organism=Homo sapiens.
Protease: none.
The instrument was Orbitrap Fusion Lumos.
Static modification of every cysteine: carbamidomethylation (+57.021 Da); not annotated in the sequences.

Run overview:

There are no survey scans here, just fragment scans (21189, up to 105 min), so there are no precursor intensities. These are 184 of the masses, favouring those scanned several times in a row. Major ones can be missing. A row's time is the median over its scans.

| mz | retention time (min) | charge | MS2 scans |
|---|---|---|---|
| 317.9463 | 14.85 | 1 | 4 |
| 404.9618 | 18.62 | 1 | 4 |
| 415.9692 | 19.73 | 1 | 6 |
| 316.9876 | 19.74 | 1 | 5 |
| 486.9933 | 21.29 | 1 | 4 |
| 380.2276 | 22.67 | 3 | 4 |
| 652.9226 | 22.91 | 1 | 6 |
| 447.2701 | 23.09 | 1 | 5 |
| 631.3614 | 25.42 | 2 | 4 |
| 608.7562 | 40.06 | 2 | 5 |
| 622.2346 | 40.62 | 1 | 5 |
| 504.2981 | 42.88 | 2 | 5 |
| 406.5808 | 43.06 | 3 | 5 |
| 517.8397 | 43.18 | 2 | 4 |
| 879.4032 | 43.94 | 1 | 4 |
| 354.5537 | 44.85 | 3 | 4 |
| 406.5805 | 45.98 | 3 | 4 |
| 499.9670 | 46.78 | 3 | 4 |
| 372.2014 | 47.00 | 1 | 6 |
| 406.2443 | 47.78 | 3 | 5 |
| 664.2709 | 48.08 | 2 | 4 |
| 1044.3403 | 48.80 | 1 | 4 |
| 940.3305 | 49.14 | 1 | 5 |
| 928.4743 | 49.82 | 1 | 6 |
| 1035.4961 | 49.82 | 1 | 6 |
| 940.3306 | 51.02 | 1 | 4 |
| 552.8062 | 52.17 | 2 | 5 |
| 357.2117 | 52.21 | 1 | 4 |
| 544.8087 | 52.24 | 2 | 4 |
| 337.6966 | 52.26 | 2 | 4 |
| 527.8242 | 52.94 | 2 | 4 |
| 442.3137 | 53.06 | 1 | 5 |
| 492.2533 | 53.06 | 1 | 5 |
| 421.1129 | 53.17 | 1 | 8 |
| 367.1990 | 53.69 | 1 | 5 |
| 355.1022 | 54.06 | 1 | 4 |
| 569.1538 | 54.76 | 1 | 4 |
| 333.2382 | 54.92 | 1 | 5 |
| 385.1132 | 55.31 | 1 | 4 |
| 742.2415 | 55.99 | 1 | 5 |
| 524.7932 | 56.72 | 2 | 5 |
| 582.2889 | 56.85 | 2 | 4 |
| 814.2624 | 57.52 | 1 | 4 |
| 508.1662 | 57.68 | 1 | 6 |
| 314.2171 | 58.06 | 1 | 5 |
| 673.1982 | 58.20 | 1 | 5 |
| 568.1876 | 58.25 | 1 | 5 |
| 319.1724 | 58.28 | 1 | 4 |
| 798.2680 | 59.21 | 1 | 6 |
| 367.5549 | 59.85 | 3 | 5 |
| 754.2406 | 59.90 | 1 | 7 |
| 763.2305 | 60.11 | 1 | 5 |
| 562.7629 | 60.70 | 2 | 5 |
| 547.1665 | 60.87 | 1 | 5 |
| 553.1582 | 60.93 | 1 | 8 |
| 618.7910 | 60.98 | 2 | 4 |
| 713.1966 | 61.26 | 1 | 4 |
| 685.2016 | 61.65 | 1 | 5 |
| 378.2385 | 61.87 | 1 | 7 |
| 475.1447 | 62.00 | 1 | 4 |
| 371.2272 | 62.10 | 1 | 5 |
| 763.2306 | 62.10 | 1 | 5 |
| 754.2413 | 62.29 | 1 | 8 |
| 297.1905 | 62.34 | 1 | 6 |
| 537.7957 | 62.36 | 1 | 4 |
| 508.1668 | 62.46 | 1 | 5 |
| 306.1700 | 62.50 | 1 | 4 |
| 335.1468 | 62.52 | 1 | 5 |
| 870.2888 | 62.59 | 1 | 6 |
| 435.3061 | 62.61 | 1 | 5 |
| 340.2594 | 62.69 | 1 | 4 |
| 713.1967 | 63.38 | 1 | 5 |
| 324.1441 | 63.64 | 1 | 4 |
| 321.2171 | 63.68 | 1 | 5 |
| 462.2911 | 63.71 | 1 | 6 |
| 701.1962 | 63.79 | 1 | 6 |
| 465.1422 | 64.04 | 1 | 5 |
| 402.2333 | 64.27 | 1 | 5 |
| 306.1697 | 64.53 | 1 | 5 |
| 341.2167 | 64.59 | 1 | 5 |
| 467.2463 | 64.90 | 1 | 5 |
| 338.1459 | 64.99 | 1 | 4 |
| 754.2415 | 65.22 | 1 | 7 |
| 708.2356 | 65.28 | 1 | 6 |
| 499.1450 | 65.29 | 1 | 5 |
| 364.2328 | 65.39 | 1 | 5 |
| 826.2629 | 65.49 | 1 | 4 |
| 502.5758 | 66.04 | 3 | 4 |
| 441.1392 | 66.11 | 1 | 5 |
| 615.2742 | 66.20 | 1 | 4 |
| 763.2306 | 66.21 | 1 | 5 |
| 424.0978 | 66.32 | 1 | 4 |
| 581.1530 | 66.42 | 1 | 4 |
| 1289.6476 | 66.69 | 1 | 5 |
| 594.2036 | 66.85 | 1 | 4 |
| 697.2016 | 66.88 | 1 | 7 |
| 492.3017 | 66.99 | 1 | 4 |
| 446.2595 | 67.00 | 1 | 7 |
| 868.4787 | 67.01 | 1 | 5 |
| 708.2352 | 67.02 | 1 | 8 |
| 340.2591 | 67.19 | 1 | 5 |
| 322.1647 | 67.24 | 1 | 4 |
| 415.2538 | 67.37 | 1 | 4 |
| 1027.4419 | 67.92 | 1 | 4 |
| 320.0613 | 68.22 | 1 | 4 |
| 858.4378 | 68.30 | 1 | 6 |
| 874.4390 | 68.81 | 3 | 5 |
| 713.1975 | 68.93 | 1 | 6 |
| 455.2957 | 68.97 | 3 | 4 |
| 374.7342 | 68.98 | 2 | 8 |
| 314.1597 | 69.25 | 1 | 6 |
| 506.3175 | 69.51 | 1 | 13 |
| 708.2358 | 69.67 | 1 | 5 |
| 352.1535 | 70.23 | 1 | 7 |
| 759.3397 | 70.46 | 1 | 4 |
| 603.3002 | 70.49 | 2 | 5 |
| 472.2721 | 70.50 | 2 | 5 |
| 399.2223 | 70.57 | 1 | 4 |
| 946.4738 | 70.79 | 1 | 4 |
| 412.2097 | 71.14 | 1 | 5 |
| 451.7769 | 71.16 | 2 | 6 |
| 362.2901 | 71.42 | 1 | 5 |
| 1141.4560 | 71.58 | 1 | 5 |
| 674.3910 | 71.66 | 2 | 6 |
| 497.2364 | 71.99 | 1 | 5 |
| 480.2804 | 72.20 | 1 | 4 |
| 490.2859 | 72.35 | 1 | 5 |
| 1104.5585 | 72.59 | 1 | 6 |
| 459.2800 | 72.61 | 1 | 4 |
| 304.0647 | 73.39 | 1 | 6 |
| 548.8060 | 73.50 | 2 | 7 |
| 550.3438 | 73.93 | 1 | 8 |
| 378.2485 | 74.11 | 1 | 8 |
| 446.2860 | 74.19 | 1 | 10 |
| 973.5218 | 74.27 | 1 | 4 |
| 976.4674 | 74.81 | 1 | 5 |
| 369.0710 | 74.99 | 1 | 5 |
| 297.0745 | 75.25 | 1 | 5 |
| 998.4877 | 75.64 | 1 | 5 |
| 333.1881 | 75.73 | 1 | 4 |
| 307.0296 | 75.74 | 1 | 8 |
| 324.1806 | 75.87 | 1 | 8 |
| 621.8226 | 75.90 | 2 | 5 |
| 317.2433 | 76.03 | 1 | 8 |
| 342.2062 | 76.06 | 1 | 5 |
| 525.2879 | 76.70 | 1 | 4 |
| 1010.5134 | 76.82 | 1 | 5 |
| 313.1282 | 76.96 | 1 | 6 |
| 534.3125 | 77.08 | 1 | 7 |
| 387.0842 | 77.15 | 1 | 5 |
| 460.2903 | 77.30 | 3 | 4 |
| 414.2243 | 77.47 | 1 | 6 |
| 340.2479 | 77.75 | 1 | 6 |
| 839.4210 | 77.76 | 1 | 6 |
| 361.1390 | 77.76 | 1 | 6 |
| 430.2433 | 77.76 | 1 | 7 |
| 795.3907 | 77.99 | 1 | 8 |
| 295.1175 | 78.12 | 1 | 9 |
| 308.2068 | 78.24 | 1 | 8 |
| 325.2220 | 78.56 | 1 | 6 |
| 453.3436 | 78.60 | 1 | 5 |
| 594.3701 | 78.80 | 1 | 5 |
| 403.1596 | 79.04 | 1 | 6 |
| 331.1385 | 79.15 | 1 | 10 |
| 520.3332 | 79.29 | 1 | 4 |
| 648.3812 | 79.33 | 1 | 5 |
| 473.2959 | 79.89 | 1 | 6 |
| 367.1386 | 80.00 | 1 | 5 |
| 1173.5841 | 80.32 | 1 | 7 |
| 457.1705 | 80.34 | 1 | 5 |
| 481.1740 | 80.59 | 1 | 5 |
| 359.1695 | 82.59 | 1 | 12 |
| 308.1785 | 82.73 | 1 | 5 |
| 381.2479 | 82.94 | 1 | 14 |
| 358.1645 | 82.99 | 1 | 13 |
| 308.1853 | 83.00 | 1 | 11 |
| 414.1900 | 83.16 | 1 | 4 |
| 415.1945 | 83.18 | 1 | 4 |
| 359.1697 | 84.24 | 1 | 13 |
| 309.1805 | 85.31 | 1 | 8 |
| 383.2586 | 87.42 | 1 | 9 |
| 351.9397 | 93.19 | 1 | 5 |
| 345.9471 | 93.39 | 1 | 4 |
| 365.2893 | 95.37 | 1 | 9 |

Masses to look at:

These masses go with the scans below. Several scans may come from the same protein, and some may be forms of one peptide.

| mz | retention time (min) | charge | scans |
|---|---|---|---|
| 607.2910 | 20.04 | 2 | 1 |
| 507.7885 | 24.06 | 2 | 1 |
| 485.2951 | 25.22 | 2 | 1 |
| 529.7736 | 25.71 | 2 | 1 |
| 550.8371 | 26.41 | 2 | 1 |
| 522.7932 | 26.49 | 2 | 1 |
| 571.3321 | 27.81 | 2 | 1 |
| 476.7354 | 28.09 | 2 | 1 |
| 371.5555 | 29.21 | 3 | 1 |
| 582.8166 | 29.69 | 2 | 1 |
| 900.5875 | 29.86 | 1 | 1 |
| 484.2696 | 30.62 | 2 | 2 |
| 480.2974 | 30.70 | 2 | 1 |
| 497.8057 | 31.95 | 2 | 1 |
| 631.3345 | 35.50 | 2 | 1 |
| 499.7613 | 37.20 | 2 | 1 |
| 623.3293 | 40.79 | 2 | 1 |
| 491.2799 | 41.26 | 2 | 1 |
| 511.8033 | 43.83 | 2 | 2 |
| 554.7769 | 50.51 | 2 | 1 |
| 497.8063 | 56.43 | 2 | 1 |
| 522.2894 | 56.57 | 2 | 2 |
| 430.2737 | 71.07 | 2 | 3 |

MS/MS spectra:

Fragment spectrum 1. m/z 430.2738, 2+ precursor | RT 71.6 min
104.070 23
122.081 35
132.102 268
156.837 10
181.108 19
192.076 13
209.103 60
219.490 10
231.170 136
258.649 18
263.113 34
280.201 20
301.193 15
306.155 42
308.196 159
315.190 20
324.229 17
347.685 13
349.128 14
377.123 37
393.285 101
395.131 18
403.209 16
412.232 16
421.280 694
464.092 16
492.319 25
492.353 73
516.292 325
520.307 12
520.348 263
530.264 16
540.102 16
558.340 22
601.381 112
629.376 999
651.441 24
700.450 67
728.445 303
Ions assigned: 132.10 is y1, 231.17 is y2, 651.44 is y6, 209.10 is b2, 306.16 is b3, 403.21 is b4, 516.29 is b5, 258.65 is b5^2, 629.38 is b6, 315.19 is b6^2, 728.45 is b7, 181.11 is a2, 601.38 is a6, 700.45 is a7, 308.20 is int(PPL), 324.23 is int(PLL), 421.28 is int(PPLL), 520.35 is int(PPLLV)
Putative IDs:
1. AHPPLLVL, secure

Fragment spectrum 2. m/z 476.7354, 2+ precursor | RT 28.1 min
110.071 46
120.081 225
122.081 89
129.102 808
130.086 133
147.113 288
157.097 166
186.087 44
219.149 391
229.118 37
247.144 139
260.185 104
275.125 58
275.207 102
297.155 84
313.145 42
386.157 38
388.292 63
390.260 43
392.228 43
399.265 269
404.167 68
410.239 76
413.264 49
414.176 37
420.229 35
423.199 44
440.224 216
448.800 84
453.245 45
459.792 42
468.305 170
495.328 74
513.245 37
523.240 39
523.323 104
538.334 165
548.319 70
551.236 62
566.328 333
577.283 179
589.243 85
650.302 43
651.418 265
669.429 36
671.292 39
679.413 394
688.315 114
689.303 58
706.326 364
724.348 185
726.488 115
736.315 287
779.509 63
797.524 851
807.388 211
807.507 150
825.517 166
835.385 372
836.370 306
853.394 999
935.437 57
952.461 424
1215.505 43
Ions assigned: 440.22 is y4, 577.28 is y5, 706.33 is y6, 853.39 is y7, 247.14 is b2, 513.25 is b4, 650.30 is b5, 835.39 is b7, 229.12 is y2-17, 423.20 is y4-17, 688.32 is y6-18, 836.37 is y7-17, 219.15 is a2, 807.39 is a7, 952.46 is precursor, 386.16 is int(EHH-18), 404.17 is int(EHH), 414.18 is int(FEH), 551.24 is int(FEHH), 110.07 is immonium H, 120.08 is immonium F
Putative IDs:
1. VFEHHGQV, secure

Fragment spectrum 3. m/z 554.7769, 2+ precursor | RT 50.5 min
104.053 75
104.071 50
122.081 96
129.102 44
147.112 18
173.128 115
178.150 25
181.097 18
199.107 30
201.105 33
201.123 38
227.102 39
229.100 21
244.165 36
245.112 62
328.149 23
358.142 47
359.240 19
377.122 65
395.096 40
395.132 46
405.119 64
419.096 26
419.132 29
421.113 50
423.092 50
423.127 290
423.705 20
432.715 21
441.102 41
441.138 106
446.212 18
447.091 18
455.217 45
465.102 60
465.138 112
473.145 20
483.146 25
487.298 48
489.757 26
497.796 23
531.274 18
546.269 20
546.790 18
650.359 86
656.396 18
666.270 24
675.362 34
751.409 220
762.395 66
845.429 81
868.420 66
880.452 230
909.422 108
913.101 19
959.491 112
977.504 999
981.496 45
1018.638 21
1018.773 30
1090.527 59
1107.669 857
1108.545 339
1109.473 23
Ions assigned: 359.24 is y3, 487.30 is y4, 650.36 is y5, 751.41 is y6, 880.45 is y7, 977.50 is y8, 229.10 is b2, 358.14 is b3, 959.49 is y8-18, 201.11 is a2, 1108.55 is precursor, 328.15 is int(PET), 104.05 is immonium M
Putative IDs:
1. MPETYQARL, secure

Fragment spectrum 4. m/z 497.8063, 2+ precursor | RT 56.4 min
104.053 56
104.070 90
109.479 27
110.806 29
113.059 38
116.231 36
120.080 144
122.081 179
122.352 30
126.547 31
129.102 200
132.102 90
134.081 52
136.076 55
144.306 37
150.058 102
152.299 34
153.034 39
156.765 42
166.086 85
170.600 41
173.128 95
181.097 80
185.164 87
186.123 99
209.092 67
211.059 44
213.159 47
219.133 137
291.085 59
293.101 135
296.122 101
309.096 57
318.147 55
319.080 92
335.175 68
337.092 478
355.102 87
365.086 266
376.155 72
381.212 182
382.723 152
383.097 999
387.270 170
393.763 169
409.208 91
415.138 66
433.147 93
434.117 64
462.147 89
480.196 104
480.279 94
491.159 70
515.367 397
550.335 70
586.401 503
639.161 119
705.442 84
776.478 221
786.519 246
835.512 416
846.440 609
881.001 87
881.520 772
Ions assigned: 132.10 is y1, 387.27 is y3, 515.37 is y4, 586.40 is y5, 786.52 is y7, 393.76 is y7^2, 209.09 is b2, 296.12 is b3, 409.21 is b4, 382.72 is b7^2, 213.16 is y2-18, 181.10 is a2, 381.21 is a4
Putative IDs:
1. [-17.0265]-QPSLAKRVL, probable

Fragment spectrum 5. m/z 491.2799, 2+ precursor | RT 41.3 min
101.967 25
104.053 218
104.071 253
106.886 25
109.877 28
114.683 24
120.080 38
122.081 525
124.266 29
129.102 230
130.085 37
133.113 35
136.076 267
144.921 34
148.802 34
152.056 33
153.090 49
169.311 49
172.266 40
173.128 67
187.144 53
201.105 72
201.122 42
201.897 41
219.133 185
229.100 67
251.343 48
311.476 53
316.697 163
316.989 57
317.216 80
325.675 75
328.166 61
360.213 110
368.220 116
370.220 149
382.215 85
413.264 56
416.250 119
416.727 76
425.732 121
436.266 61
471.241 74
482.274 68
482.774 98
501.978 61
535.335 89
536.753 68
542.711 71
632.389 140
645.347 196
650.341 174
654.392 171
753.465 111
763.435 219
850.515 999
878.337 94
Ions assigned: 219.13 is y2, 654.39 is y6, 753.47 is y7, 850.52 is y8, 229.10 is b2, 328.17 is b3, 650.34 is b6, 325.68 is b6^2, 763.44 is b7, 382.22 is b7^2, 425.73 is b8^2, 201.12 is y2-18, 416.73 is b8-18^2, 201.11 is a2, 482.27 is precursor-18^2, 482.77 is precursor-17^2, 436.27 is int(KGHI), 632.39 is int(PVKGHI), 104.05 is immonium M
Putative IDs:
1. MPVKGHISI, secure

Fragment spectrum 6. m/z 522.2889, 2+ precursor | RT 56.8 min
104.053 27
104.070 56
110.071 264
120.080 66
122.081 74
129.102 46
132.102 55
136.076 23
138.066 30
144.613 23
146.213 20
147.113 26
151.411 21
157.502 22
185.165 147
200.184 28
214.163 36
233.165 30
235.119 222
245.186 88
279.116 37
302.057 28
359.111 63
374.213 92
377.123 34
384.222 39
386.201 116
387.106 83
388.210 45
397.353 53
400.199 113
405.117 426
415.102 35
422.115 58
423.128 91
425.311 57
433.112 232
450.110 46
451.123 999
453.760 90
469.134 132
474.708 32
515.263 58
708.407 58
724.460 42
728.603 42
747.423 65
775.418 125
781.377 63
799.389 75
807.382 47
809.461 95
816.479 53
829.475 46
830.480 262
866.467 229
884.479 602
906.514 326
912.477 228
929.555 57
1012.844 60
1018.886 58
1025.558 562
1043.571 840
Ions assigned: 132.10 is y1, 245.19 is y2, 708.41 is y6, 809.46 is y7, 906.51 is y8, 453.76 is y8^2, 235.12 is b2, 799.39 is b7, 400.20 is b7^2, 912.48 is b8, 781.38 is b7-18, 884.48 is a8, 1043.57 is precursor, 384.22 is int(PTGK), 515.26 is int(PTGKM), 104.05 is immonium M, 110.07 is immonium H, 120.08 is immonium F
Putative IDs:
1. HPTGKMFIL, secure

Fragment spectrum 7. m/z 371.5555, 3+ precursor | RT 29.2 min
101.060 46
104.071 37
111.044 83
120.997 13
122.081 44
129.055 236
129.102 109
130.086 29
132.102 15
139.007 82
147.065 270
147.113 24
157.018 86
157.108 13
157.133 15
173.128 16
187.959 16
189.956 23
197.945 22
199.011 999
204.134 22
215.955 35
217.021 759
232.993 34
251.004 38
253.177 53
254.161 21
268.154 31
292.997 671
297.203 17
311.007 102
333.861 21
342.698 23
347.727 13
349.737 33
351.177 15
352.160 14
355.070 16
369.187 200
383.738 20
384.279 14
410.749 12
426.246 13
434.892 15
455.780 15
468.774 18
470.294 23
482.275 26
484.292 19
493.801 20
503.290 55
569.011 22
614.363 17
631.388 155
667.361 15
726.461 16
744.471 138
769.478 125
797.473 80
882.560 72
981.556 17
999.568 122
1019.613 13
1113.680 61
Ions assigned: 132.10 is y1, 503.29 is y4, 631.39 is y5, 744.47 is y6, 254.16 is b2, 369.19 is b3, 482.28 is b4, 383.74 is b6^2, 981.56 is b8, 614.36 is y5-17, 726.46 is y6-18, 351.18 is b3-18, 352.16 is b3-17
Putative IDs:
1. RPDLKRQSL, probable

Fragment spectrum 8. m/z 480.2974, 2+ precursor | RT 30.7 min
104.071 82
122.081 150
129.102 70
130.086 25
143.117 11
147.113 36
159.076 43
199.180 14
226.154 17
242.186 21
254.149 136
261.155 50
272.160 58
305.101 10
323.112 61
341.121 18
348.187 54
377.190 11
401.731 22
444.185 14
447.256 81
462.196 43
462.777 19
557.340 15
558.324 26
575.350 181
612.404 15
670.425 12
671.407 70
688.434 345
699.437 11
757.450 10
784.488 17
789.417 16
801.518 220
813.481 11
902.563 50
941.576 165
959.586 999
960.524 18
Ions assigned: 147.11 is y1, 261.16 is y2, 348.19 is y3, 447.26 is y4, 575.35 is y5, 688.43 is y6, 801.52 is y7, 902.56 is y8, 159.08 is b2, 272.16 is b3, 612.40 is b6, 699.44 is b7, 813.48 is b8, 129.10 is y1-18, 130.09 is y1-17, 557.34 is y5-18, 558.32 is y5-17, 670.43 is y6-18, 671.41 is y6-17, 784.49 is y7-17, 254.15 is b3-18, 959.59 is precursor, 242.19 is int(LK)
Putative IDs:
1. GTILKVSNK, secure

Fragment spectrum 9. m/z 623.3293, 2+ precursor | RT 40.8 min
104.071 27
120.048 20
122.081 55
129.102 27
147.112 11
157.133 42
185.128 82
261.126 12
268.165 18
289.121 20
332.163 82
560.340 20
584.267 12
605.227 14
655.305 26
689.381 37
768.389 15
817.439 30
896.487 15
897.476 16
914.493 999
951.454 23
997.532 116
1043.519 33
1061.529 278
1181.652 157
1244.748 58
Ions assigned: 147.11 is y1, 560.34 is y5, 689.38 is y6, 817.44 is y7, 914.49 is y8, 1061.53 is y9, 185.13 is b2, 332.16 is b3, 129.10 is y1-18, 896.49 is y8-18, 997.53 is y9-64, 1043.52 is y9-18, 268.17 is b3-64, 157.13 is a2, 261.13 is int(LM[+15.9949]), 584.27 is int(PQETQ), 655.31 is int(PQETQA)
Putative IDs:
1. ALM[+15.9949]PQETQALK, secure

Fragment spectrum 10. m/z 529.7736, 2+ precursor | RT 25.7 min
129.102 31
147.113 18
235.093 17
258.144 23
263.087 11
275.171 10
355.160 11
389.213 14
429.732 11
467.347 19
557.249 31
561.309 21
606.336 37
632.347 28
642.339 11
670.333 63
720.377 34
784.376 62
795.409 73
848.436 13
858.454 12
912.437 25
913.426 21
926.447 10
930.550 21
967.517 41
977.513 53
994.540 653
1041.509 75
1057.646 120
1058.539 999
Ions assigned: 147.11 is y1, 275.17 is y2, 389.21 is y3, 557.25 is b5, 670.33 is b6, 784.38 is b7, 912.44 is b8, 129.10 is y1-18, 258.14 is y2-17, 606.34 is b6-64, 720.38 is b7-64, 848.44 is b8-64, 642.34 is a6, 1058.54 is precursor
Putative IDs:
1. [-17.0265]-QM[+15.9949]RAAINQK, probable

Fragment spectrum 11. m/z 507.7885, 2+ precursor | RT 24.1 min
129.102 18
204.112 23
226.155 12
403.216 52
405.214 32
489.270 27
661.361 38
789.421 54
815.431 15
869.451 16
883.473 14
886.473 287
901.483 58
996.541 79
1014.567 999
Ions assigned: 661.36 is y6, 789.42 is y7, 886.47 is y8, 226.16 is b2, 883.47 is b8, 869.45 is y8-17, 1014.57 is precursor
Putative IDs:
1. KPQGQRTSL, secure

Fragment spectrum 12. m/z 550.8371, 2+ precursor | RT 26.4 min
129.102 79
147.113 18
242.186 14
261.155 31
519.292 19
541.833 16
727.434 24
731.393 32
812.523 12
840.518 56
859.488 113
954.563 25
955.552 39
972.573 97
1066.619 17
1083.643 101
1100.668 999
Ions assigned: 147.11 is y1, 261.16 is y2, 731.39 is y6, 859.49 is y7, 972.57 is y8, 242.19 is b2, 727.43 is b6, 840.52 is b7, 954.56 is b8, 129.10 is y1-18, 955.55 is y8-17, 812.52 is a7, 541.83 is precursor-18^2, 1100.67 is precursor
Putative IDs:
1. KLKEEVINK, secure

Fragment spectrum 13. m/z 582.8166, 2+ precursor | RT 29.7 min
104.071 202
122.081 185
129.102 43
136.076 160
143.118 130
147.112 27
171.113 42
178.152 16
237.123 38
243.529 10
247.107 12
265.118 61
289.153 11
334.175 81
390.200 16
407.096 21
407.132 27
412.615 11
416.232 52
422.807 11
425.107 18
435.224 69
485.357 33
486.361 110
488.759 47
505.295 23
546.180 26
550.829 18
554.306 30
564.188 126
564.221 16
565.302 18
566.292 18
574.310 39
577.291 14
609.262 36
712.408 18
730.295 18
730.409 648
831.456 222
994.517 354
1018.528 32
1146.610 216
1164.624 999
Ions assigned: 147.11 is y1, 505.30 is y4, 730.41 is y6, 831.46 is y7, 416.23 is y7^2, 994.52 is y8, 554.31 is y9^2, 171.11 is b2, 334.18 is b3, 435.22 is b4, 1018.53 is b9, 129.10 is y1-18, 488.76 is y8-18^2, 143.12 is a2, 574.31 is precursor-17^2, 1164.62 is precursor, 237.12 is int(YT-28), 247.11 is int(YT-18), 265.12 is int(YT), 136.08 is immonium Y
Putative IDs:
1. GLYTPQTKEK, secure

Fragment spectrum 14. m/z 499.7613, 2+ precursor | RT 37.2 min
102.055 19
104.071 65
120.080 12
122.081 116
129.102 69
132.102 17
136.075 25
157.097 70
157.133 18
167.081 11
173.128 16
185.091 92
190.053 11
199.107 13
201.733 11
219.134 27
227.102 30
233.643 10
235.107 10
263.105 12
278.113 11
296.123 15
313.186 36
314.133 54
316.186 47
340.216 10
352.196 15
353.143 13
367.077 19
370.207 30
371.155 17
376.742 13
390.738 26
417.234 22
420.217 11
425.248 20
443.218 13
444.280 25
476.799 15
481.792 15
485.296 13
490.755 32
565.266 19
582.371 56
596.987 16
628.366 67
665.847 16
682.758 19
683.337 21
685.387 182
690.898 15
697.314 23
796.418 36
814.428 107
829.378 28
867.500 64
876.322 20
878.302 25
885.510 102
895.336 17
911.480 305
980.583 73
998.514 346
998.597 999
Ions assigned: 132.10 is y1, 219.13 is y2, 316.19 is y3, 444.28 is y4, 628.37 is y6, 685.39 is y7, 814.43 is y8, 911.48 is y9, 185.09 is b2, 314.13 is b3, 371.16 is b4, 683.34 is b7, 796.42 is y8-18, 167.08 is b2-18, 296.12 is b3-18, 353.14 is b4-18, 157.10 is a2, 490.76 is precursor-18^2, 998.51 is precursor, 313.19 is int(PSK), 370.21 is int(GPSK), 102.06 is immonium E
Putative IDs:
1. SPEGPSKPSL, secure

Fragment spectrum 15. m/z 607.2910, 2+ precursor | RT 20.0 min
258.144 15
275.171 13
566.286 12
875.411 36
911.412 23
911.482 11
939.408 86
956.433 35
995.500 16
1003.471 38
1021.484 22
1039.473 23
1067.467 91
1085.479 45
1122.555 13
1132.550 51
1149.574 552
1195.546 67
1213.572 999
Ions assigned: 956.43 is y7, 1085.48 is y8, 258.14 is b2, 911.41 is b7, 1039.47 is b8, 939.41 is y7-17, 1067.47 is y8-18, 1213.57 is precursor
Putative IDs:
1. KENCHLEQR, probable

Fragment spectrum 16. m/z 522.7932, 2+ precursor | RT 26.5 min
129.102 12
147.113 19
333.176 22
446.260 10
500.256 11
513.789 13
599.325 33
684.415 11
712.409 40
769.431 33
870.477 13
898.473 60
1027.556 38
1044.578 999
Ions assigned: 147.11 is y1, 333.18 is y3, 446.26 is y4, 500.26 is b4, 599.33 is b5, 712.41 is b6, 769.43 is b7, 898.47 is b8, 129.10 is y1-18, 684.42 is a6, 870.48 is a8, 513.79 is precursor-18^2, 1044.58 is precursor
Putative IDs:
1. RTQNVLGEK, secure

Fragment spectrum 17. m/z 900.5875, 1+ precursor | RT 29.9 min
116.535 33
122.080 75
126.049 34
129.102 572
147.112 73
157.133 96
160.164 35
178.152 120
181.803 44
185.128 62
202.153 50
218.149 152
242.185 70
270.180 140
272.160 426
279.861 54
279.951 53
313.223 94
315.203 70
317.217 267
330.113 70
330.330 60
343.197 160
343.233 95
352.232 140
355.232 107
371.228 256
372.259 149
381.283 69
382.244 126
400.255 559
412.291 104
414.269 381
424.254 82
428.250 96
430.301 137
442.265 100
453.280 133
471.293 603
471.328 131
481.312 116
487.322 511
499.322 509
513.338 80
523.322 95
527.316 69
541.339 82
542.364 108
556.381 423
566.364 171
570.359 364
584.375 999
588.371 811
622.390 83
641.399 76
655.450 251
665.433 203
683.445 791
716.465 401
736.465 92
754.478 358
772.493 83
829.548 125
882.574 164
Ions assigned: 147.11 is y1, 218.15 is y2, 317.22 is y3, 430.30 is y4, 487.32 is y5, 588.37 is y6, 716.47 is y7, 829.55 is y8, 185.13 is b2, 313.22 is b3, 414.27 is b4, 471.29 is b5, 584.38 is b6, 683.45 is b7, 754.48 is b8, 129.10 is y1-18, 412.29 is y4-18, 570.36 is y6-18, 453.28 is b5-18, 566.36 is b6-18, 665.43 is b7-18, 736.47 is b8-18, 157.13 is a2, 556.38 is a6, 655.45 is a7, 882.57 is precursor-18, 242.19 is int(LK), 270.18 is int(GIV), 272.16 is int(TGI), 343.23 is int(LKT), 371.23 is int(TGIV), 400.26 is int(LKTG)
Putative IDs:
1. ALKTGIVAK, secure

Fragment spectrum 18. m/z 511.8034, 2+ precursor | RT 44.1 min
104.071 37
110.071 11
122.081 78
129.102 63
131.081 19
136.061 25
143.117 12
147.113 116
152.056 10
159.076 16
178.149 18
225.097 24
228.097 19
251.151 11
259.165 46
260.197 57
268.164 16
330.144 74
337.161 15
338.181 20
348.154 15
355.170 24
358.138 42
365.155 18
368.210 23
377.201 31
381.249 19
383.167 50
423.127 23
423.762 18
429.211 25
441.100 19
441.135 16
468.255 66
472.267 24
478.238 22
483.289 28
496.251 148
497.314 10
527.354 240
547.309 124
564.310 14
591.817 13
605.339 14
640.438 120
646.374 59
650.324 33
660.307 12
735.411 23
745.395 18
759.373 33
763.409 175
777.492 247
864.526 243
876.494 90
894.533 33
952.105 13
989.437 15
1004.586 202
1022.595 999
Ions assigned: 147.11 is y1, 260.20 is y2, 527.35 is y5, 640.44 is y6, 777.49 is y7, 864.53 is y8, 483.29 is y9^2, 159.08 is b2, 383.17 is b4, 496.25 is b5, 650.32 is b7, 763.41 is b8, 876.49 is b9, 129.10 is y1-18, 423.76 is y8-18^2, 228.10 is b3-18, 365.16 is b4-18, 478.24 is b5-18, 745.40 is b8-18, 131.08 is a2, 355.17 is a4, 468.26 is a5, 735.41 is a8, 1022.60 is precursor, 225.10 is int(SH), 251.15 is int(HL), 268.16 is int(LPG), 338.18 is int(SHL), 381.25 is int(LPGL), 110.07 is immonium H
Putative IDs:
1. GTSHLPGLLK, secure

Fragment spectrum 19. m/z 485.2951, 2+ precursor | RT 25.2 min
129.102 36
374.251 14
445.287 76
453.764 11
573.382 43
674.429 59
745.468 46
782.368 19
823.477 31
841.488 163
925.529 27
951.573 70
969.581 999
Ions assigned: 374.25 is y3, 445.29 is y4, 573.38 is y5, 674.43 is y6, 745.47 is y7, 823.48 is b8, 129.10 is y1-18, 969.58 is precursor
Putative IDs:
1. [-17.0265]-QLATKAARK, secure

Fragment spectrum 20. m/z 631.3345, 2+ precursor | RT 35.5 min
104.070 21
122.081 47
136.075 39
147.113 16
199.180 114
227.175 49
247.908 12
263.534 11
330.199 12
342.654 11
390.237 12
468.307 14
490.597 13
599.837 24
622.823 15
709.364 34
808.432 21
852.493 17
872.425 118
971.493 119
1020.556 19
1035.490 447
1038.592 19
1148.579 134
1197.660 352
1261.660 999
Ions assigned: 147.11 is y1, 709.36 is y6, 872.43 is y7, 1035.49 is y8, 1148.58 is y9, 227.18 is b2, 390.24 is b3, 808.43 is y7-64, 971.49 is y8-64, 199.18 is a2, 622.82 is precursor-17^2, 1261.66 is precursor, 136.08 is immonium Y
Putative IDs:
1. LLYYSRTM[+15.9949]AK, secure

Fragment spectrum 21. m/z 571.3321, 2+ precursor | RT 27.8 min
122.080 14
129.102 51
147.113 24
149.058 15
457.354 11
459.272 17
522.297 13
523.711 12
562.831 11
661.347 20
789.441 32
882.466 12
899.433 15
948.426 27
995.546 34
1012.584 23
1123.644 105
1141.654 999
Ions assigned: 147.11 is y1, 661.35 is y6, 789.44 is y7, 459.27 is y8^2, 882.47 is b8, 995.55 is b9, 129.10 is y1-18, 1141.65 is precursor
Putative IDs:
1. [-17.0265]-QLKKENGTLK, probable

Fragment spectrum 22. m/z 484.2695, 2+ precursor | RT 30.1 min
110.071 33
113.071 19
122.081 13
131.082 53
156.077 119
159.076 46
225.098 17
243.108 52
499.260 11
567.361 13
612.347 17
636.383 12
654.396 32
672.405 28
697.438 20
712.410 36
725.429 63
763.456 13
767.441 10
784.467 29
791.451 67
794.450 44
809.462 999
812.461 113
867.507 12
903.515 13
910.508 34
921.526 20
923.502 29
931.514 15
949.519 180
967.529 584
Ions assigned: 156.08 is y1, 243.11 is y2, 712.41 is y6, 809.46 is y7, 910.51 is y8, 159.08 is b2, 499.26 is b5, 612.35 is b6, 725.43 is b7, 812.46 is b8, 225.10 is y2-18, 791.45 is y7-18, 794.45 is b8-18, 131.08 is a2, 697.44 is a7, 784.47 is a8, 967.53 is precursor, 567.36 is int(PSRIL), 654.40 is int(PSRILS), 110.07 is immonium H
Putative IDs:
1. GTPSRILSH, secure

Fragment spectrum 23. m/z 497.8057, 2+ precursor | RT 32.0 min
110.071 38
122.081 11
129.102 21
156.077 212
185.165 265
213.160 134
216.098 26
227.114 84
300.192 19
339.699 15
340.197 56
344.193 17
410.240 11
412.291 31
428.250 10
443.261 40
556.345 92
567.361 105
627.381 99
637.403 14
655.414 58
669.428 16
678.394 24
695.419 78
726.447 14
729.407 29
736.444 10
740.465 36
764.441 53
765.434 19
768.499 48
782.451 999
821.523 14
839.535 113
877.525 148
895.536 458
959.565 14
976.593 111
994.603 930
Ions assigned: 156.08 is y1, 227.11 is y2, 340.20 is y3, 567.36 is y5, 695.42 is y6, 782.45 is y7, 895.54 is y8, 213.16 is b2, 300.19 is b3, 428.25 is b4, 556.35 is b5, 655.41 is b6, 768.50 is b7, 839.54 is b8, 678.39 is y6-17, 339.70 is y6-17^2, 764.44 is y7-18, 877.53 is y8-18, 410.24 is b4-18, 637.40 is b6-18, 821.52 is b8-18, 185.17 is a2, 994.60 is precursor, 216.10 is int(SQ), 344.19 is int(SQK), 412.29 is int(KVIA), 443.26 is int(SQKV), 110.07 is immonium H
Putative IDs:
1. VLSQKVIAH, secure

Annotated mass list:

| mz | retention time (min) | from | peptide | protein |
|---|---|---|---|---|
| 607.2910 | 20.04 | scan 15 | KENCHLEQR | - |
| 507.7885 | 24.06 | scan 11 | KPQGQRTSL | TOPBP1 |
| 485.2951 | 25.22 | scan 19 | [-17.0265]-QLATKAARK | H3-3A (or a close relative) |
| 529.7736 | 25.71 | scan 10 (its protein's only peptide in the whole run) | [-17.0265]-QM[+15.9949]RAAINQK | ENY2 (rests on one peptide) |
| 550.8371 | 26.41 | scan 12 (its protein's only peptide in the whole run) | KLKEEVINK | CFAP36 (rests on one peptide) |
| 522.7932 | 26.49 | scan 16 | RTQNVLGEK | RPS3 |
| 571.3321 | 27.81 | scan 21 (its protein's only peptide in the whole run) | [-17.0265]-QLKKENGTLK | ATF6 (rests on one peptide) |
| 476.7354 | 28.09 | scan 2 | VFEHHGQV | GTF2H2C (or a close relative) |
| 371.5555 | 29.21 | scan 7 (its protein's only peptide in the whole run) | RPDLKRQSL | ZBTB6 (rests on one peptide) |
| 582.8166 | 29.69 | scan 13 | GLYTPQTKEK | NDC80 |
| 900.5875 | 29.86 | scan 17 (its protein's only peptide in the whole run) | ALKTGIVAK | TRIR (rests on one peptide) |
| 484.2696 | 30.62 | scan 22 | GTPSRILSH | DDX56 |
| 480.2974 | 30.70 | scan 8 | GTILKVSNK | KAT6A |
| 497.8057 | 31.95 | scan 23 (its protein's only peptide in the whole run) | VLSQKVIAH | MTHFS (rests on one peptide) |
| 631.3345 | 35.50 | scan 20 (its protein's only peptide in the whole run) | LLYYSRTM[+15.9949]AK | SMIM26 (rests on one peptide) |
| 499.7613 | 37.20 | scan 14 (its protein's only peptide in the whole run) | SPEGPSKPSL | CAMSAP3 (rests on one peptide) |
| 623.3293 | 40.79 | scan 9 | ALM[+15.9949]PQETQALK | SEPTIN1 |
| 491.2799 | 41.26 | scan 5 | MPVKGHISI | KAT6A |
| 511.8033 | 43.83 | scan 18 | GTSHLPGLLK | TROAP |
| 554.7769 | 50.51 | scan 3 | MPETYQARL | RNASEH2A |
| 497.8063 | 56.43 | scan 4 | [-17.0265]-QPSLAKRVL | TROAP |
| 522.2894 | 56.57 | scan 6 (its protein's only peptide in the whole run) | HPTGKMFIL | RPA3 (rests on one peptide) |
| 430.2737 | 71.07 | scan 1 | AHPPLLVL | PPAN |

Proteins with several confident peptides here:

- Scans 4 and 18: 2 peptides of Tastin (TROAP, Q12815). These scans cover residues 144-152 and 487-496 of its 778 residues.
- Scans 5 and 8: 2 peptides of Histone acetyltransferase KAT6A (KAT6A, Q92794). These scans cover residues 58-66 and 1849-1857 of its 2004 residues.